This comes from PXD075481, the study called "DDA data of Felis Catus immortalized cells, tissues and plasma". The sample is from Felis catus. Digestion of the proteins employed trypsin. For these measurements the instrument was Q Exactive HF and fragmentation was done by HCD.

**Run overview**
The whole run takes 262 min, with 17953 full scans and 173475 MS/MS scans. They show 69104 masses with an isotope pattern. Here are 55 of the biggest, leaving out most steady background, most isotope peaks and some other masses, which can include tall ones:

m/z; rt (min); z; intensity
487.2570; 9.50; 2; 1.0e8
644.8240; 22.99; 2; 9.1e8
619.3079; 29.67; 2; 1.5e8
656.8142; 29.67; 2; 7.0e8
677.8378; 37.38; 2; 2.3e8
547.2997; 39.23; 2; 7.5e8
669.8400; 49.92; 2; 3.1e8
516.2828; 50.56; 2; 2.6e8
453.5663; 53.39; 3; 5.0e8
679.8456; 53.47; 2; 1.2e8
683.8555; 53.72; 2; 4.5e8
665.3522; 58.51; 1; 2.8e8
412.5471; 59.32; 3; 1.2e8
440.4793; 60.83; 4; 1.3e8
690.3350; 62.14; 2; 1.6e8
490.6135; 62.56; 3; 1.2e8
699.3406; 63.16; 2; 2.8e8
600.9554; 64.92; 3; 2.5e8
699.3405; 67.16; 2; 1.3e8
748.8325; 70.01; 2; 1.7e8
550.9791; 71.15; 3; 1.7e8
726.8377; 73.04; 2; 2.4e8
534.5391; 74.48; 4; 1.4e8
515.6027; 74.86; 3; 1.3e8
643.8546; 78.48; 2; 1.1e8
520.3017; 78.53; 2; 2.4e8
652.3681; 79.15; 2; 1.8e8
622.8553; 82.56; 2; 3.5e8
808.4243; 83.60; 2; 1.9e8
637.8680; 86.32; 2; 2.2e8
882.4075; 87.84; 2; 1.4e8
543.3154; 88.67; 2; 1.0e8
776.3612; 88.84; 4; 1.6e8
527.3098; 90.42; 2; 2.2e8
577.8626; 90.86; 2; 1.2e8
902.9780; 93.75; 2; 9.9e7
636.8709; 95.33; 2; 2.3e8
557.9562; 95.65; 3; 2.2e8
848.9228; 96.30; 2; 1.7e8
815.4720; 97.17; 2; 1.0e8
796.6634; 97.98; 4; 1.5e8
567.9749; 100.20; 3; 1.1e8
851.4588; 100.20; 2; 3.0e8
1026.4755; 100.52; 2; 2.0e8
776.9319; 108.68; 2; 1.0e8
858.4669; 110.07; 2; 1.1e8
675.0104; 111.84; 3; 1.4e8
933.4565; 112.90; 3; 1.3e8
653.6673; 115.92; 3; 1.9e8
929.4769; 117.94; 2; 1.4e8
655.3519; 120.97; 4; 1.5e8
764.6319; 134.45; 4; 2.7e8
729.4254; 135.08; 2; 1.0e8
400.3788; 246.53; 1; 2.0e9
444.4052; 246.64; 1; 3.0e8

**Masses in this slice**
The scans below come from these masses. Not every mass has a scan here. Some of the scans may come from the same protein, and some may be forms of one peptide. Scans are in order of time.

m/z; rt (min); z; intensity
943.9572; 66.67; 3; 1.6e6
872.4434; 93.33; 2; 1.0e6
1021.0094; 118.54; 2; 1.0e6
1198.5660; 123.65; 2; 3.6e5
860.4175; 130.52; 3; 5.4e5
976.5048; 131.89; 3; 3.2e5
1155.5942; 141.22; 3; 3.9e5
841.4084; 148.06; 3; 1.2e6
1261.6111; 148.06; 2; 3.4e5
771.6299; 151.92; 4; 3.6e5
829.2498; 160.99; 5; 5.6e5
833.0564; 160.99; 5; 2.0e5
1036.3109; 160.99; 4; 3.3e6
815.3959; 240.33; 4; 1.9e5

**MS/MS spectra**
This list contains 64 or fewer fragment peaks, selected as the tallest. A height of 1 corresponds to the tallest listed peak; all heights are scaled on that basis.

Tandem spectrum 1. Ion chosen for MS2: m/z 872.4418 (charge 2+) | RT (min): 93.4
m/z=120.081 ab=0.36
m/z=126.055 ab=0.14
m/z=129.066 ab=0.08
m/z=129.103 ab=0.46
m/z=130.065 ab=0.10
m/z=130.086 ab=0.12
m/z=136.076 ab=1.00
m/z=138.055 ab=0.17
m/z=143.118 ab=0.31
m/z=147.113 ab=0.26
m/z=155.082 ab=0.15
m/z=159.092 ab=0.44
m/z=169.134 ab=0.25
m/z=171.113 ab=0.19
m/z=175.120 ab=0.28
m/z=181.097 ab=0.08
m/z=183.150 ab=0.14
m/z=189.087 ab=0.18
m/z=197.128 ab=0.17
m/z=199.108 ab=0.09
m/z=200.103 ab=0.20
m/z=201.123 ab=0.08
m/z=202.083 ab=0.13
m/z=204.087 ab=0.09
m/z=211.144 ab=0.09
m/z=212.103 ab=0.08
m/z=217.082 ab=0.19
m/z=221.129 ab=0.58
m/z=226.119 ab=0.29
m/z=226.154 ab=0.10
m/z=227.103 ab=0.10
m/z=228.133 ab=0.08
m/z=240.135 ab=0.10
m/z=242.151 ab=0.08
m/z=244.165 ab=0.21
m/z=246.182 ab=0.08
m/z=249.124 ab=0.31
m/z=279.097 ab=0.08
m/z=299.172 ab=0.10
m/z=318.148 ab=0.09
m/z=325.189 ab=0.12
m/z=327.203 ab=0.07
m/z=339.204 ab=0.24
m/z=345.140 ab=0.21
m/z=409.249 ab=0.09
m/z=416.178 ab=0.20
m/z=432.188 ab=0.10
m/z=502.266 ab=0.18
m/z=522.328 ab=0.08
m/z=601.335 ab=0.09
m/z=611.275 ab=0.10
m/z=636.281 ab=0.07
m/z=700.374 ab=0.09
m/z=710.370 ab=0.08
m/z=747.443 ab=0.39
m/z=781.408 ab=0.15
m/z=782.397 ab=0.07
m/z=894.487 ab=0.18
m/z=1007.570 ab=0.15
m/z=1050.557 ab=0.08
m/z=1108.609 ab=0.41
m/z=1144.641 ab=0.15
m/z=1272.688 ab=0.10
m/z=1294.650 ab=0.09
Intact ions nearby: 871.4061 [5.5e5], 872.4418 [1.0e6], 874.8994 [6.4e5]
Peptide candidates:
1. TFSNWPTYPQLYVK	almost certain
Fragment matches:
- 120.081: imm(F)
- 129.103: y1-H2O
- 130.086: y1-NH3
- 136.076: imm(Y)
- 147.113: y1
- 159.092: imm(W)
- 221.129: a2
- 246.182: y2
- 249.124: b2
- 318.148: b3-H2O
- 339.204: internal PQL
- 409.249: y3
- 432.188: b4-H2O
- 502.266: internal YPQL
- 522.328: y4
- 601.335: internal PQLYV
- 636.281: b5
- 700.374: internal PTYPQL
- 747.443: y6
- 1108.609: y9

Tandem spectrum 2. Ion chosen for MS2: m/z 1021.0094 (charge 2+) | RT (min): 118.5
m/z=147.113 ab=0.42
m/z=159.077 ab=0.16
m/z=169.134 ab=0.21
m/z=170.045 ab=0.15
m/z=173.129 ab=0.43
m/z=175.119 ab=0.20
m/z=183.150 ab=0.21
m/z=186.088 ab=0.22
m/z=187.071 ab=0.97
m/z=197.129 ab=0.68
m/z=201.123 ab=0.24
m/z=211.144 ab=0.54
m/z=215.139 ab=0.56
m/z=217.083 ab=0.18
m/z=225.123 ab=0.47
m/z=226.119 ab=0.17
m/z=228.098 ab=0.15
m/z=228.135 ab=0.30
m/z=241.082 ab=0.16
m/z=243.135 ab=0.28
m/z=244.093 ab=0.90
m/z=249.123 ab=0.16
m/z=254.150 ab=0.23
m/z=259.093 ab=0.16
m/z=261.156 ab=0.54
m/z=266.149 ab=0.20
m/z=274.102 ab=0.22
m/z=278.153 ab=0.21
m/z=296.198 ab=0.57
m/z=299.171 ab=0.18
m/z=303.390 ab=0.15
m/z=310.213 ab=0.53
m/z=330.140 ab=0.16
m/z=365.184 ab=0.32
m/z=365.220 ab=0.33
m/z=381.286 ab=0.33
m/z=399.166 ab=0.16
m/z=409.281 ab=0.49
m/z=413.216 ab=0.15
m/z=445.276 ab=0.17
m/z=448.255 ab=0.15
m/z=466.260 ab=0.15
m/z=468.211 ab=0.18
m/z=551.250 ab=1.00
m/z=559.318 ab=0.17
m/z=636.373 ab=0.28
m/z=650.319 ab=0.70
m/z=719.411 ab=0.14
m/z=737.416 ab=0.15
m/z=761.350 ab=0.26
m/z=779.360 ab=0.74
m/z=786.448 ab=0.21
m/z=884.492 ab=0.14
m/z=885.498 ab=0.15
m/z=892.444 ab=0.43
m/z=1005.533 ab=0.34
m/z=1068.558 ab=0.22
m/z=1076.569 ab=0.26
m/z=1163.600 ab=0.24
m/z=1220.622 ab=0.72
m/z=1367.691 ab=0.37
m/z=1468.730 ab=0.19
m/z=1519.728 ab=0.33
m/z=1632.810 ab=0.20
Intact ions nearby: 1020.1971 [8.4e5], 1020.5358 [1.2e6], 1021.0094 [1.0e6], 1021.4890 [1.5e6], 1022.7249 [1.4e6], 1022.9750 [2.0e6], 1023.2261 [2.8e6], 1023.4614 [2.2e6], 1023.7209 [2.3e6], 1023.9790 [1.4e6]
Peptide candidates:
1. ELGEGSTFGSALIEVGESMK	almost certain
Fragment matches:
- 147.113: y1
- 215.139: a2
- 225.123: b2-H2O
- 243.135: b2
- 244.093: internal GEG
- 274.102: internal EGS
- 278.153: y2
- 365.184: y3
- 468.211: b5-H2O
- 551.250: y5
- 650.319: y6
- 761.350: y7-H2O
- 779.360: y7
- 892.444: y8
- 1005.533: y9
- 1076.569: y10
- 1163.600: y11
- 1220.622: y12
- 1367.691: y13
- 1468.730: y14

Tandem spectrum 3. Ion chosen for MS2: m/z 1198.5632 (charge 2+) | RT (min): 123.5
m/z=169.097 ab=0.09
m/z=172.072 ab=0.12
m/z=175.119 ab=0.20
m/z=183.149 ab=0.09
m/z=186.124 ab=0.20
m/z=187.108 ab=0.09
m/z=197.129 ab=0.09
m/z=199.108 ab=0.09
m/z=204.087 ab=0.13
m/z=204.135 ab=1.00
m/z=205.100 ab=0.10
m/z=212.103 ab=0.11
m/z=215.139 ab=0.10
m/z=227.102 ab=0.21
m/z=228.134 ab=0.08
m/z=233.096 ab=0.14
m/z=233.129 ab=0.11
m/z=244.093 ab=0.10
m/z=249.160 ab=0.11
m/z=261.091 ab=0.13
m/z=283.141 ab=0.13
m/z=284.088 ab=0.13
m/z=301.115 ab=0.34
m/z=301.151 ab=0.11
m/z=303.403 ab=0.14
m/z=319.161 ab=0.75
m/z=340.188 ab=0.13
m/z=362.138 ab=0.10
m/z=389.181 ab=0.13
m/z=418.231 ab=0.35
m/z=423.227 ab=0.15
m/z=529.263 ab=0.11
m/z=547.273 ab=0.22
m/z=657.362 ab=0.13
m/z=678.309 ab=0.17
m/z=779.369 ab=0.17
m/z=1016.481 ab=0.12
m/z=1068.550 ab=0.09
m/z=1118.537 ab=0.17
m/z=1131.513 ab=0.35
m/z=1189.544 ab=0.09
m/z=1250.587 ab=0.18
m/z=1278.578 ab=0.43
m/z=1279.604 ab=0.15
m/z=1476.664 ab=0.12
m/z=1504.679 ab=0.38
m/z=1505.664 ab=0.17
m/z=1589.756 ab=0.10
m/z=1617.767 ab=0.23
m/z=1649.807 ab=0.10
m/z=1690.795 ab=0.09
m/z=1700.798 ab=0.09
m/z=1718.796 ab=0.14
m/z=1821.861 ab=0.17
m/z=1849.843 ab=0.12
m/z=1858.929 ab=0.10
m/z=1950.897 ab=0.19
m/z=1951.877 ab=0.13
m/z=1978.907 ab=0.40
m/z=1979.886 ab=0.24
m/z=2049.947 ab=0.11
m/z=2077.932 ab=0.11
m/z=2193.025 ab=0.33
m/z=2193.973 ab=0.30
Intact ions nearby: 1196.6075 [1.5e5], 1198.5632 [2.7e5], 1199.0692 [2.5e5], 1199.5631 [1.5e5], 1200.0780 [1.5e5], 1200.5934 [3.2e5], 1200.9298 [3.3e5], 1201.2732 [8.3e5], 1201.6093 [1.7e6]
Peptide candidates:
1. GNEMSEVLRDFPELTMEVDGK	almost certain
Fragment matches:
- 172.072: b2
- 186.124: y2-H2O
- 187.108: y2-NH3
- 197.129: internal LT-H2O
- 199.108: internal PE-CO
- 204.135: y2
- 205.100: internal TM-CO
- 215.139: internal LT
- 227.102: internal PE
- 233.096: internal TM
- 244.093: internal NE
- 261.091: internal EM
- 284.088: b3-NH3
- 301.115: b3
- 301.151: y3-H2O
- 319.161: y3
- 340.188: internal PEL
- 362.138: internal TME
- 418.231: y4
- 529.263: y5-H2O
- 547.273: y5
- 678.309: y6
- 779.369: y7
- 1016.481: b9
- 1118.537: y10
- 1131.513: b10
- 1189.544: precursor-H2O 2+
- 1250.587: a11
- 1278.578: b11
- 1504.679: b13
- 1589.756: a14
- 1617.767: b14
- 1649.807: y14
- 1700.798: b15-H2O
- 1718.796: b15
- 1821.861: a16
- 1849.843: b16
- 1950.897: a17
- 1978.907: b17
- 2077.932: b18
- 2193.025: b19

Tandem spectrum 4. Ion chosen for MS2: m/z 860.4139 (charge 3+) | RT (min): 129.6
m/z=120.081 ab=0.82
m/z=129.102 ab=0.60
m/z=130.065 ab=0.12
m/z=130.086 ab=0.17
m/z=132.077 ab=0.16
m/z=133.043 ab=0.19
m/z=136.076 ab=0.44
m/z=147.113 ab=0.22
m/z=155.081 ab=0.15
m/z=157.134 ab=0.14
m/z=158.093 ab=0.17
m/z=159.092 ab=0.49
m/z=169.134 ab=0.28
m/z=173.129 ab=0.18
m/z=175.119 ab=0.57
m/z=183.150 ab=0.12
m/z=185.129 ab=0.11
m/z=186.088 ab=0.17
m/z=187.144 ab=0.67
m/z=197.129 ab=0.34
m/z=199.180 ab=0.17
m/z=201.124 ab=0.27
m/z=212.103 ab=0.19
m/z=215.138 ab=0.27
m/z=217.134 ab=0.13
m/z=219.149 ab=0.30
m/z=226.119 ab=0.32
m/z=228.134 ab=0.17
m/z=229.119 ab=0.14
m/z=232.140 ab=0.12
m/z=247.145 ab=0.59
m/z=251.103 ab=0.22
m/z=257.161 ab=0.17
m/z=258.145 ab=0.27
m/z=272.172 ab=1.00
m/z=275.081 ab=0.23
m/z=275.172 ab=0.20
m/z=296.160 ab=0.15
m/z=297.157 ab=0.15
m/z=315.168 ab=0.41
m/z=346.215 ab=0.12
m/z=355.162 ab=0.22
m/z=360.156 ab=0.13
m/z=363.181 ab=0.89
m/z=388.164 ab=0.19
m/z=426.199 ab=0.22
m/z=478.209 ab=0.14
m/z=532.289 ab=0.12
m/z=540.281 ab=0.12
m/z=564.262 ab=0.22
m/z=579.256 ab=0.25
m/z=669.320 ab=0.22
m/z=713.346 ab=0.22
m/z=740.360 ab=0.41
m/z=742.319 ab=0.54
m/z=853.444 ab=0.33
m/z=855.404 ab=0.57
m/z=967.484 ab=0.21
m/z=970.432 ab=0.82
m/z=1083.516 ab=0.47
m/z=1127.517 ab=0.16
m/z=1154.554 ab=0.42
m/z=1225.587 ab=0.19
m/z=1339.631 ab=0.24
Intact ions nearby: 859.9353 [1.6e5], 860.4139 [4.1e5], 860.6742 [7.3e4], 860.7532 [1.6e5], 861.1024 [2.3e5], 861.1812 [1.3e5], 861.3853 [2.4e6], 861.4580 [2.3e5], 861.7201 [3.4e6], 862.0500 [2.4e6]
Peptide candidates:
1. KADPQEAINC[Carbamidomethyl]LNAAIDIYTDMGR	almost certain
Fragment matches:
- 133.043: imm(C(cam))
- 136.076: imm(Y)
- 157.134: internal AI-CO
- 158.093: y1-NH3
- 175.119: y1
- 185.129: internal AI
- 186.088: internal NA
- 201.124: internal ID-CO
- 226.119: internal PQ
- 228.134: internal IN
- 229.119: internal ID
- 232.140: y2
- 275.081: internal NC[Carbamidomethyl]
- 297.157: b3-H2O
- 315.168: b3
- 355.162: internal PQE
- 363.181: y3
- 388.164: internal INC[Carbamidomethyl]
- 426.199: internal PQEA
- 478.209: y4
- 540.281: b5
- 564.262: b10 2+
- 579.256: y5
- 669.320: b6
- 713.346: b13 2+
- 740.360: b7
- 742.319: y6
- 853.444: b8
- 855.404: y7
- 967.484: b9
- 970.432: y8
- 1083.516: y9
- 1127.517: b10
- 1154.554: y10
- 1225.587: y11
- 1339.631: y12

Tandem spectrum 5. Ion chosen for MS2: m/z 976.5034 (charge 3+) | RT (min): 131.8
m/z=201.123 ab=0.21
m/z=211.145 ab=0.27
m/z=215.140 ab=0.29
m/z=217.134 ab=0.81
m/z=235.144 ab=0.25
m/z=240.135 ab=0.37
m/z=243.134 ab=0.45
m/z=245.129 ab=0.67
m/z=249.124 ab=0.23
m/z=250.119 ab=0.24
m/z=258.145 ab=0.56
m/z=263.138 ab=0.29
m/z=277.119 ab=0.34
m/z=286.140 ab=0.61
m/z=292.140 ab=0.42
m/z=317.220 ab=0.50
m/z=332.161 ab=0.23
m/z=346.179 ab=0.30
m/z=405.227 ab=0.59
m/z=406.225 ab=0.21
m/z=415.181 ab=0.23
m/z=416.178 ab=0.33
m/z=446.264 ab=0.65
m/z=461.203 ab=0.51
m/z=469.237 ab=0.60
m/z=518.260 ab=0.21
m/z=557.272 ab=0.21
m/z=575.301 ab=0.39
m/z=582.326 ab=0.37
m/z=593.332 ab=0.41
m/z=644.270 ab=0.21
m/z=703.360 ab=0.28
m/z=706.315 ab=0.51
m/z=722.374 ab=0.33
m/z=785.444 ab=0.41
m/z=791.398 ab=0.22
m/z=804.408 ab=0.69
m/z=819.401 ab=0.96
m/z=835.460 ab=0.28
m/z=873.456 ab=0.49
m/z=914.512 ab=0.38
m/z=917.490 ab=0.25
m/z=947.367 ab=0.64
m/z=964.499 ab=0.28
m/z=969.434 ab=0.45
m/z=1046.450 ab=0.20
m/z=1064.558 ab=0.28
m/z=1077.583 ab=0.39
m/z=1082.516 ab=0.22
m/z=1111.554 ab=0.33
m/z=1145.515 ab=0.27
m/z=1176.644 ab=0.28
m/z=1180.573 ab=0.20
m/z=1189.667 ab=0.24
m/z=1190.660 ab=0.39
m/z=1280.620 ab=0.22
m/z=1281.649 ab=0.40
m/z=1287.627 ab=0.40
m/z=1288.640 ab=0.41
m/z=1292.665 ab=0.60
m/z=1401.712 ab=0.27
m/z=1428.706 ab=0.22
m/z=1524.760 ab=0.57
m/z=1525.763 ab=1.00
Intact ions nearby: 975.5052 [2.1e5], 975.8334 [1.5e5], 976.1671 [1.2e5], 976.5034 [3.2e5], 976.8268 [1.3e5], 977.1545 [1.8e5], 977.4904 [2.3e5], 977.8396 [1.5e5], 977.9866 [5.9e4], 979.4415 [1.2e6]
Peptide candidates:
1. GTVTYIAPPGNYDTSDVVLELEFEGIK	highly likely
Fragment matches:
- 240.135: b3-H2O
- 258.145: b3
- 317.220: y3
- 446.264: y4
- 593.332: y5
- 722.374: y6
- 835.460: y7
- 964.499: y8
- 1077.583: y9
- 1111.554: y20 2+
- 1176.644: y10
Another precursor seems to contribute: DGIEPGHIPGTVNIPFTDFLTQEGLEK, charge 3, m/z 975.49; its peaks: b3 286.140, b4 415.181, y6 703.360, b7 706.315, y7 804.408, b8 819.401, y8 917.490, y9 1064.558, y13 1524.760

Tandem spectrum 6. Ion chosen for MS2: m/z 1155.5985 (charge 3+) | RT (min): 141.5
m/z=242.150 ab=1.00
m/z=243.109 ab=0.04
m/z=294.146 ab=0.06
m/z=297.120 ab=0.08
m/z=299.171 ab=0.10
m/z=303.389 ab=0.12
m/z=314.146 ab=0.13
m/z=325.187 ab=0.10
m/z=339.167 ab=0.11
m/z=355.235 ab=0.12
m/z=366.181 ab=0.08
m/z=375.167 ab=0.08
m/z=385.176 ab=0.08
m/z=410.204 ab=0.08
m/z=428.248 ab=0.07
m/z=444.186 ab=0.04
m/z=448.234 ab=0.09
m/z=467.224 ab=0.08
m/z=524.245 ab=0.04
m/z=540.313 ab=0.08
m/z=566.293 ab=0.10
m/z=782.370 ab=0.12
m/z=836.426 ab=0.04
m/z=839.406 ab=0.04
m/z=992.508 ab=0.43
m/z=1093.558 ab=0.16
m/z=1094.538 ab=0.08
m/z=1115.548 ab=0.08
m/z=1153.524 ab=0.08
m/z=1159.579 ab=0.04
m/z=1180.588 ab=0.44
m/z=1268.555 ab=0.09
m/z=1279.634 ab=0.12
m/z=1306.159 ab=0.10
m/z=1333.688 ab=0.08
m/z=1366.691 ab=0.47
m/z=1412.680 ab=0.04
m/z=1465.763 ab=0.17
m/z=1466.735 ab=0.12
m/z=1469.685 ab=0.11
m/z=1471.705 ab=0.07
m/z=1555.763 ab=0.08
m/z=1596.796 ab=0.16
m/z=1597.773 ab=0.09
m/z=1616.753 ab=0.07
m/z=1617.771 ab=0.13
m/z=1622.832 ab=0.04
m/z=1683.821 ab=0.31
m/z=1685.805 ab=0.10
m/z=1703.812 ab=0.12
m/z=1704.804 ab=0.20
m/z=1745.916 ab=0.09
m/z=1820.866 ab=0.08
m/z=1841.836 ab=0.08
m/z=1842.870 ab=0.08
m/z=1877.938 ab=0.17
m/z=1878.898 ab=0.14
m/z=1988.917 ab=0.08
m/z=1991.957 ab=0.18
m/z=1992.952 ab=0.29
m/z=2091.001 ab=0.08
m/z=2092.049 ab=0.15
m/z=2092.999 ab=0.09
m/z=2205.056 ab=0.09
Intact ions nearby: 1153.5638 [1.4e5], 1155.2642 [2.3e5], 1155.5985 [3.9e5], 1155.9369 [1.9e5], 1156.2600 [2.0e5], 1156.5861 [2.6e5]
Peptide candidates:
1. LQLNANQAFFLLVNGHSMVSVSTPISEVYER via the M+1 peak	less likely
2. LQLNAN[Deamidated]QAFFLLVNGHSMVSVSTPISEVYER	less likely
3. LQLNANQAFFLLVN[Deamidated]GHSMVSVSTPISEVYER	less likely
4. LQLNANQ[Deamidated]AFFLLVNGHSMVSVSTPISEVYER	less likely
Fragment matches under the best match:
- 242.150: b2
- 243.109: internal NQ
- 299.171: internal LNA
- 314.146: internal ANQ
- 339.167: y5-H2O 2+
- 355.235: b3
- 366.181: internal AFF
- 448.234: y7 2+
- 467.224: y3
- 540.313: b5
- 566.293: y4
- 782.370: y6
- 836.426: b8-NH3
- 992.508: y8
- 1093.558: y9
- 1180.588: y10
- 1279.634: y11
- 1306.159: y23 2+
- 1366.691: y12
- 1465.763: y13
- 1596.796: y14
- 1683.821: y15
- 1820.866: y16
- 1877.938: y17
- 1991.957: y18
- 1992.952: y18 iso1
- 2091.001: y19

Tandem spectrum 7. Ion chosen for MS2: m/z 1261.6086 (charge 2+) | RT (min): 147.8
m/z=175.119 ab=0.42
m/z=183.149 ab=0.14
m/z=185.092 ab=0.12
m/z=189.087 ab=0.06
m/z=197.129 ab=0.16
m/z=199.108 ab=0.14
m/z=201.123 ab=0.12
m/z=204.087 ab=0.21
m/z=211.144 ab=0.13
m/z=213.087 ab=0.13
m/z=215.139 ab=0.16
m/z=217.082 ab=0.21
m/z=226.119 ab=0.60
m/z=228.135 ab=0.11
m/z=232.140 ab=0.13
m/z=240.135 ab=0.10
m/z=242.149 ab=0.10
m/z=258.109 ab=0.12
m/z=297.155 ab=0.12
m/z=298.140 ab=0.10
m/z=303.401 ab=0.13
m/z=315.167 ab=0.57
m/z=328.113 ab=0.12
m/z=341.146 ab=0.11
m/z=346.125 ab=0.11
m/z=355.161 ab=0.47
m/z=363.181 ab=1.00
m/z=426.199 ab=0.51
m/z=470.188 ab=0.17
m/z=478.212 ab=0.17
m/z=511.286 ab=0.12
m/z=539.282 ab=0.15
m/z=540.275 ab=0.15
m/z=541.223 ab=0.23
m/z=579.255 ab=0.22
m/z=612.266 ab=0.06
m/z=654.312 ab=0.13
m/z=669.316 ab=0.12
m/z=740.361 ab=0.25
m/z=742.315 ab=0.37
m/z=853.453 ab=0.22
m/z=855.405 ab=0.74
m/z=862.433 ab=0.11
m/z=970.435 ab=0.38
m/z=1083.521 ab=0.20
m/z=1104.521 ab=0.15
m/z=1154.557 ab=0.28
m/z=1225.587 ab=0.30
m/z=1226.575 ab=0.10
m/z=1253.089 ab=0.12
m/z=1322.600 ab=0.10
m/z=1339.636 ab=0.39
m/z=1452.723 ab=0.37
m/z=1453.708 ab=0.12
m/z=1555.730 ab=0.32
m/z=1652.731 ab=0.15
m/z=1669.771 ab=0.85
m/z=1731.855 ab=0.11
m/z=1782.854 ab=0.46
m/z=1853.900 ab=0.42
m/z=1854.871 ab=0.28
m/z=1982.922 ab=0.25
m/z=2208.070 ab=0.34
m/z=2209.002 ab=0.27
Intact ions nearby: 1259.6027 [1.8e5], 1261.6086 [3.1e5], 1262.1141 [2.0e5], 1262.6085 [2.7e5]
Against scan 4, the neutral mass is about 57.02 Da lighter. The peaks in common include scan 4's y5, y6, y7, y8, y9, y10, y11 and y12.
Peptide candidates:
1. KADPQEAINCLNAAIDIYTDMGR	almost certain
Fragment matches:
- 175.119: y1
- 185.092: internal DP-CO
- 189.087: internal TD-CO
- 213.087: internal DP
- 217.082: internal TD
- 226.119: internal PQ
- 228.135: internal IN
- 232.140: y2
- 258.109: internal QE
- 297.155: b3-H2O
- 298.140: b3-NH3
- 315.167: b3
- 341.146: internal DPQ
- 355.161: internal PQE
- 363.181: y3
- 426.199: internal PQEA
- 470.188: internal DPQE
- 478.212: y4
- 539.282: internal PQEAI
- 540.275: b5
- 579.255: y5
- 669.316: b6
- 740.361: b7
- 742.315: y6
- 853.453: b8
- 855.405: y7
- 970.435: y8
- 1083.521: y9
- 1104.521: y20 2+
- 1154.557: y10
- 1225.587: y11
- 1253.089: precursor-NH3 2+
- 1322.600: y12-NH3
- 1339.636: y12
- 1452.723: y13
- 1555.730: y14
- 1652.731: y15-NH3
- 1669.771: y15
- 1782.854: y16
- 1853.900: y17
- 1982.922: y18
- 2208.070: y20

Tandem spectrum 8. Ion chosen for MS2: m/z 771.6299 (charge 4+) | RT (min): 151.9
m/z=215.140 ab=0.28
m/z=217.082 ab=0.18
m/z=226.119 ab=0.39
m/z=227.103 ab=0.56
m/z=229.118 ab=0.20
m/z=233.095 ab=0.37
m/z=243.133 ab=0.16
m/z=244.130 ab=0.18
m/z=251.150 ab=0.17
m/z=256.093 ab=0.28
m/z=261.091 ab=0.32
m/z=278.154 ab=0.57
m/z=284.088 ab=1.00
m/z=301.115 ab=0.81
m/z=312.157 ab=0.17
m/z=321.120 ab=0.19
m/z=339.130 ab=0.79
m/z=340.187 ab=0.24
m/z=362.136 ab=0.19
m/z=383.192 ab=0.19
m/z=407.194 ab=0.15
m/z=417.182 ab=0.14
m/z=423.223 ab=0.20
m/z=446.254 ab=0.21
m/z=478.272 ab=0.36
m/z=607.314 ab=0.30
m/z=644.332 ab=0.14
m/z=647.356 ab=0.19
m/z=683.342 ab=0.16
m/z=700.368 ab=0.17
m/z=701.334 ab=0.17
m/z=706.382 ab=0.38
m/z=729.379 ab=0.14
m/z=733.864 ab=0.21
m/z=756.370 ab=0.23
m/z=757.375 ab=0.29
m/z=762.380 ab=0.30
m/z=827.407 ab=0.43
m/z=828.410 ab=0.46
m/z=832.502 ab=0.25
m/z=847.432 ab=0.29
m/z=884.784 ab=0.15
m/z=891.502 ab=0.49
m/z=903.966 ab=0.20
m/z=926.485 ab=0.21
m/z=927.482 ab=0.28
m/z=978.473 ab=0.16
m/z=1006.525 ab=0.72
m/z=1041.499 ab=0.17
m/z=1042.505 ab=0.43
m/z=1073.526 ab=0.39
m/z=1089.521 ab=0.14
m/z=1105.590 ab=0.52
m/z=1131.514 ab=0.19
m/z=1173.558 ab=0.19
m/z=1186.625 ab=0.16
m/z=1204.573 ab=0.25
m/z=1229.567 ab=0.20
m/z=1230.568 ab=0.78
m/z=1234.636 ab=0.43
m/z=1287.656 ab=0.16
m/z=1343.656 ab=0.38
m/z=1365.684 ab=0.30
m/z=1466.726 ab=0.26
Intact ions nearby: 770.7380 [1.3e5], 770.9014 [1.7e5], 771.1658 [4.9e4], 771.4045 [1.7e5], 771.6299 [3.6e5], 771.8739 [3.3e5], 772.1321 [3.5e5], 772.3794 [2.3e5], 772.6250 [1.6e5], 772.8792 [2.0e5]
Compared with scan 3, this peptide measures about 687.38 Da heavier. Recurring here: scan 3's b3 and b10. Moved by the same mass: scan 3's y2 to 891.502 (y8 here), y3 to 1006.525 (y9 here), y4 to 1105.590 (y10 here), y5 to 1234.636 (y11 here), y6 to 1365.684 (y12 here).
Peptide candidates:
1. GNEMSEVLRDFPELTMEVDGKVESIMK	almost certain
Fragment matches:
- 215.140: internal LT
- 217.082: internal SE
- 227.103: internal PE
- 229.118: internal EV
- 233.095: internal TM
- 243.133: internal EL
- 261.091: internal EM
- 278.154: y2
- 284.088: b3-NH3
- 301.115: b3
- 340.187: internal PEL
- 362.136: internal TME
- 446.254: y8 2+
- 478.272: y4
- 607.314: y5
- 683.342: y12 2+
- 706.382: y6
- 733.864: y13 2+
- 757.375: y26 4+
- 884.784: y23 3+
- 891.502: y8
- 1006.525: y9
- 1105.590: y10
- 1131.514: b10
- 1230.568: b22-NH3 2+
- 1234.636: y11
- 1365.684: y12
- 1466.726: y13
Another precursor seems to contribute: VVIGMDVAASEFFR, charge 2, m/z 770.90; its peaks: y6 756.370, y7 827.407, y9 1041.499, y11 1229.567

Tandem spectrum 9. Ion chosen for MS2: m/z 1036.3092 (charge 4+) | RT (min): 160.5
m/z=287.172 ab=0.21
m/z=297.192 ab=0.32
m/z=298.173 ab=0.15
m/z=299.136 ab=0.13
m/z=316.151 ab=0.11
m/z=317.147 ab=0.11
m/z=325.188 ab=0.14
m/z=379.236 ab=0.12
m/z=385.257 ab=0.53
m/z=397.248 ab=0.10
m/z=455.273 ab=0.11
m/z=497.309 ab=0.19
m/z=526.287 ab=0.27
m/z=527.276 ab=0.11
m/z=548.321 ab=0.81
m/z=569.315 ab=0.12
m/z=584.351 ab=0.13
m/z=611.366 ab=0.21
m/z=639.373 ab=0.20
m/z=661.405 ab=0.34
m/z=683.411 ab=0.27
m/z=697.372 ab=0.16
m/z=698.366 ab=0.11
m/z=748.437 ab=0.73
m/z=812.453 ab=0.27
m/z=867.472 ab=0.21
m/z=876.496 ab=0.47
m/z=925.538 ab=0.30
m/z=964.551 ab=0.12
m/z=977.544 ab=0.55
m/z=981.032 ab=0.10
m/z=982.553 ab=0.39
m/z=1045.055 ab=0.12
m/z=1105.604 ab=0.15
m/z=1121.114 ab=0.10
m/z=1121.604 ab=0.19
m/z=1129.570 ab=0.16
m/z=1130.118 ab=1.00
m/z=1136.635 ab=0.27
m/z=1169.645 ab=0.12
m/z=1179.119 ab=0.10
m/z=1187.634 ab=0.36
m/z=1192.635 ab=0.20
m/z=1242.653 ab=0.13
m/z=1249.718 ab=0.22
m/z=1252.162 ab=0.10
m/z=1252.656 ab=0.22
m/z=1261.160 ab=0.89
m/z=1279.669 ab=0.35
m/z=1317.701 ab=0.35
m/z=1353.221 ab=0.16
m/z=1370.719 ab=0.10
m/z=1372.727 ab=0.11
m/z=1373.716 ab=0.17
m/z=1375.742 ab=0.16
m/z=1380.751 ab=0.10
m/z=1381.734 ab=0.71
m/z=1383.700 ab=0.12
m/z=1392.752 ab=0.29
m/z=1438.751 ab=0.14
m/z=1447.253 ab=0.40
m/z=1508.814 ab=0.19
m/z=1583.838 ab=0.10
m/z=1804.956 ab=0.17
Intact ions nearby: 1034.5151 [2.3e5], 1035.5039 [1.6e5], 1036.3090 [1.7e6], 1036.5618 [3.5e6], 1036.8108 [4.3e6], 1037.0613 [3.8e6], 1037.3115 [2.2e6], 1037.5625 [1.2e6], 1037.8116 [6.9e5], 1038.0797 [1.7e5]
Peptide candidates:
1. TGKPLSVELGPGIMGAIFDGIQRPLSDISSQTQSIYIPR	almost certain
Fragment matches:
- 287.172: b3
- 299.136: internal SQT-H2O
- 316.151: internal SVE
- 317.147: internal SQT
- 325.188: internal LGPG
- 385.257: y3
- 397.248: internal PLSV
- 455.273: internal GIQR
- 497.309: b5
- 526.287: internal PLSVE
- 548.321: y4
- 639.373: internal PLSVEL
- 661.405: y5
- 683.411: b7
- 748.437: y6
- 812.453: b8
- 876.496: y7
- 925.538: b9
- 964.551: b10-H2O
- 977.544: y8
- 981.032: y17 2+
- 982.553: b10
- 1045.055: y18 2+
- 1105.604: y9
- 1121.114: y20-H2O 2+
- 1121.604: y20-NH3 2+
- 1130.118: y20 2+
- 1136.635: b12
- 1169.645: b23 2+
- 1179.119: y21-NH3 2+
- 1187.634: y21 2+
- 1192.635: y10
- 1249.718: b13
- 1252.162: y22-H2O 2+
- 1252.656: y22-NH3 2+
- 1261.160: y22 2+
- 1279.669: y11
- 1317.701: y23 2+
- 1353.221: y24 2+
- 1372.727: y25-H2O 2+
- 1375.742: b27 2+
- 1380.751: b14
- 1381.734: y25 2+
- 1392.752: y12
- 1438.751: y26-NH3 2+
- 1447.253: y26 2+
- 1508.814: b16
- 1804.956: y16

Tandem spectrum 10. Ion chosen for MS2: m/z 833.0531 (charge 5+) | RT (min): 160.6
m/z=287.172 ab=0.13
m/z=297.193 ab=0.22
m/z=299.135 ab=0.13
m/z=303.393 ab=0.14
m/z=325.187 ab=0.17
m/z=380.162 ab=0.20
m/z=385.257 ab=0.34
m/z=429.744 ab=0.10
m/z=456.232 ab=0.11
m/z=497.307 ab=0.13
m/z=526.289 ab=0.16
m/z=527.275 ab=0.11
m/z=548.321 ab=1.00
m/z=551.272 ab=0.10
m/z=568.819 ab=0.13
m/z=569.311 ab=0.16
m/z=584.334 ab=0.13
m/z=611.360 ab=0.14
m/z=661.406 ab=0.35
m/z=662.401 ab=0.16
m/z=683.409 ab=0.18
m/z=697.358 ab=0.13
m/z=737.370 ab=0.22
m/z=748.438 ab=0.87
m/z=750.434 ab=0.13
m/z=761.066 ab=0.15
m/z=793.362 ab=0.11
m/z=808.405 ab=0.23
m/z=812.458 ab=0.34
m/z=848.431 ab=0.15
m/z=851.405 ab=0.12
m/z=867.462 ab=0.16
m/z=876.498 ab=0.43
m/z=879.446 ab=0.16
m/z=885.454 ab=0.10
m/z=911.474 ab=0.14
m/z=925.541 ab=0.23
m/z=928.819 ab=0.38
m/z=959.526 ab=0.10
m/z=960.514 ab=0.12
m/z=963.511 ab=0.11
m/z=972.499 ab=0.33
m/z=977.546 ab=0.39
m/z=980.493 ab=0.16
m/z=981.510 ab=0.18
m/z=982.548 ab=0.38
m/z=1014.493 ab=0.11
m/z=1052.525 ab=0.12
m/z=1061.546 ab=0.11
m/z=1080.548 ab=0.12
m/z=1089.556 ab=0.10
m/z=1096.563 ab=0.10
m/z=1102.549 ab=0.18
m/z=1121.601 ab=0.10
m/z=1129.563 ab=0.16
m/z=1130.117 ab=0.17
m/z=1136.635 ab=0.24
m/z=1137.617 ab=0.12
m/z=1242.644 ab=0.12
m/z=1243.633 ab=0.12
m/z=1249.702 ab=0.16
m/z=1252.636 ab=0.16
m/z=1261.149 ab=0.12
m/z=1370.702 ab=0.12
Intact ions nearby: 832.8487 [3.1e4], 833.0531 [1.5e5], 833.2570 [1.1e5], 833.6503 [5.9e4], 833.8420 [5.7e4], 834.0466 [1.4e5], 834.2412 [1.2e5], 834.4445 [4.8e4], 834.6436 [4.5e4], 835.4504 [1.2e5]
Peptide candidates:
1. TGKPLSVELGPGIM[Oxidation]GAIFDGIQRPLSDISSQTQSIYIPR via the M+3 peak	highly likely
Fragment matches:
- 287.172: b3
- 325.187: internal LGPG
- 385.257: y3
- 429.744: y7-H2O 2+
- 497.307: b5
- 526.289: internal PLSVE
- 548.321: y4
- 568.819: b12 2+
- 584.334: b6
- 661.406: y5
- 683.409: b7
- 748.438: y6
- 812.458: b8
- 876.498: y7
- 925.541: b9
- 959.526: y8-H2O
- 960.514: b28 3+
- 972.499: y17-NH3 2+
- 977.546: y8
- 982.548: b10
- 1121.601: y20-NH3 2+
- 1130.117: y20 2+
- 1136.635: b12
- 1249.702: b13
- 1252.636: y22-NH3 2+
- 1261.149: y22 2+

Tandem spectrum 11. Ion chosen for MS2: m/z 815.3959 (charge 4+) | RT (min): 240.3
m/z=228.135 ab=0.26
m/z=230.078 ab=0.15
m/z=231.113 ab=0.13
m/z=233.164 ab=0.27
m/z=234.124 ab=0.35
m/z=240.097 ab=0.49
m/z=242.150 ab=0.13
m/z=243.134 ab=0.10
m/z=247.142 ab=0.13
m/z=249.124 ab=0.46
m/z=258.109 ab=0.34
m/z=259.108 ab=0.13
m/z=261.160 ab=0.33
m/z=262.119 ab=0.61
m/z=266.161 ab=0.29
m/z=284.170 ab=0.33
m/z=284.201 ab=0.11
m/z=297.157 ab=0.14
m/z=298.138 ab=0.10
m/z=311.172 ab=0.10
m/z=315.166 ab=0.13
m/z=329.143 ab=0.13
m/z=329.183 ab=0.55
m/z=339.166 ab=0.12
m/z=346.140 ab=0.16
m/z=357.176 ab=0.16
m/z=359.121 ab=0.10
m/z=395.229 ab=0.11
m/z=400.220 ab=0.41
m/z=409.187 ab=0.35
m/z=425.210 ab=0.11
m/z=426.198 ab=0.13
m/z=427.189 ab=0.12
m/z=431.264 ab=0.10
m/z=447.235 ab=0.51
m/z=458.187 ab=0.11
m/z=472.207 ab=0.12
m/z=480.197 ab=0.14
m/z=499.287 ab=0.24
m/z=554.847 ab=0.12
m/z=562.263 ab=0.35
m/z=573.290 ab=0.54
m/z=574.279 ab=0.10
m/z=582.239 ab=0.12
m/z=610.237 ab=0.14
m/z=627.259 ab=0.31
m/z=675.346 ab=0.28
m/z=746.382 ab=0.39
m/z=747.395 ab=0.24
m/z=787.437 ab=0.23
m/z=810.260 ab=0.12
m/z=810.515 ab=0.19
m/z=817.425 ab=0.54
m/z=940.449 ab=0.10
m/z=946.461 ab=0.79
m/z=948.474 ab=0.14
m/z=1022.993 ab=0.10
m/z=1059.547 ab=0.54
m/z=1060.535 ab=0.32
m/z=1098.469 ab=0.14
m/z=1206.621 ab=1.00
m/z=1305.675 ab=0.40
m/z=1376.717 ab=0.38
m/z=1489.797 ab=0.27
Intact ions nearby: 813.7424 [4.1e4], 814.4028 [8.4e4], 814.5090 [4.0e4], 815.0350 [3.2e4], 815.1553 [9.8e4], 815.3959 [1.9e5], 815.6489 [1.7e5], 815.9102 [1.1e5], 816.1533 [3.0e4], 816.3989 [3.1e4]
Peptide candidates:
1. SMFNFLENDVEQVSQLAVFIEAALDYHK via the M+1 peak	about even
2. SMFNFLEN[Deamidated]DVEQVSQLAVFIEAALDYHK	less likely
3. SMFNFLENDVEQ[Deamidated]VSQLAVFIEAALDYHK	less likely
4. SMFNFLENDVEQVSQ[Deamidated]LAVFIEAALDYHK	less likely
Fragment matches under the best match:
- 266.161: y2-H2O
- 284.170: y2
- 297.157: internal QVS-H2O
- 311.172: internal SQL-H2O
- 315.166: internal QVS
- 329.143: internal NDV
- 329.183: internal SQL
- 339.166: internal LEN-H2O
- 357.176: internal LEN
- 359.121: internal END
- 400.220: internal SQLA
- 409.187: internal FNF
- 431.264: internal LAVF
- 447.235: y3
- 458.187: internal ENDV
- 472.207: internal LEND
- 480.197: b4
- 562.263: y4
- 610.237: b5-NH3
- 627.259: b5
- 675.346: y5
- 746.382: y6
- 817.425: y7
- 946.461: y8
- 1059.547: y9
- 1098.469: b9
- 1206.621: y10
- 1305.675: y11
- 1376.717: y12
- 1489.797: y13

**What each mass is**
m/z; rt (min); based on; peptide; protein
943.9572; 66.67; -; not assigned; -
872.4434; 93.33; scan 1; TFSNWPTYPQLYVK; GLRX3
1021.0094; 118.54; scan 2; ELGEGSTFGSALIEVGESMK; SH3GL3
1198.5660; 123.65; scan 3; GNEMSEVLRDFPELTMEVDGK; ATP6V1A
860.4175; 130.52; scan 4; KADPQEAINC[Carbamidomethyl]LNAAIDIYTDMGR; a variant or close relative of NAPB
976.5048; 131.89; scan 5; GTVTYIAPPGNYDTSDVVLELEFEGIK; ATP6V1A
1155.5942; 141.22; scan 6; LQLNANQAFFLLVNGHSMVSVSTPISEVYER via the M+1 peak (only a guess); NPVF, if the peptide is right
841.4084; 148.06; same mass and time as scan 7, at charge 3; KADPQEAINCLNAAIDIYTDMGR; a variant or close relative of NAPB
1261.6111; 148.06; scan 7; KADPQEAINCLNAAIDIYTDMGR; a variant or close relative of NAPB
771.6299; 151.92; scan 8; GNEMSEVLRDFPELTMEVDGKVESIMK; ATP6V1A
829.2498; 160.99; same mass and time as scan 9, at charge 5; TGKPLSVELGPGIMGAIFDGIQRPLSDISSQTQSIYIPR; ATP6V1A
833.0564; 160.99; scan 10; TGKPLSVELGPGIM[Oxidation]GAIFDGIQRPLSDISSQTQSIYIPR via the M+3 peak; ATP6V1A
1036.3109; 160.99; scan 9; TGKPLSVELGPGIMGAIFDGIQRPLSDISSQTQSIYIPR; ATP6V1A
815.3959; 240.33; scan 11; SMFNFLENDVEQVSQLAVFIEAALDYHK via the M+1 peak (uncertain); SH3GL3

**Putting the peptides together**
- Scans 2 and 11: 2 peptides of SH3 domain containing GRB2 like 3, endophilin A3 (SH3GL3, A0ABI7XXC1). These scans cover residues 80-99 and 177-204 of its 324 residues.
- Scans 3, 5, 8, 9 and 10: 4 peptides of V-type proton ATPase catalytic subunit A (ATP6V1A, A0ABI7XGE4). These scans cover residues 83-121, 175-201 and 282-308 of its 618 residues.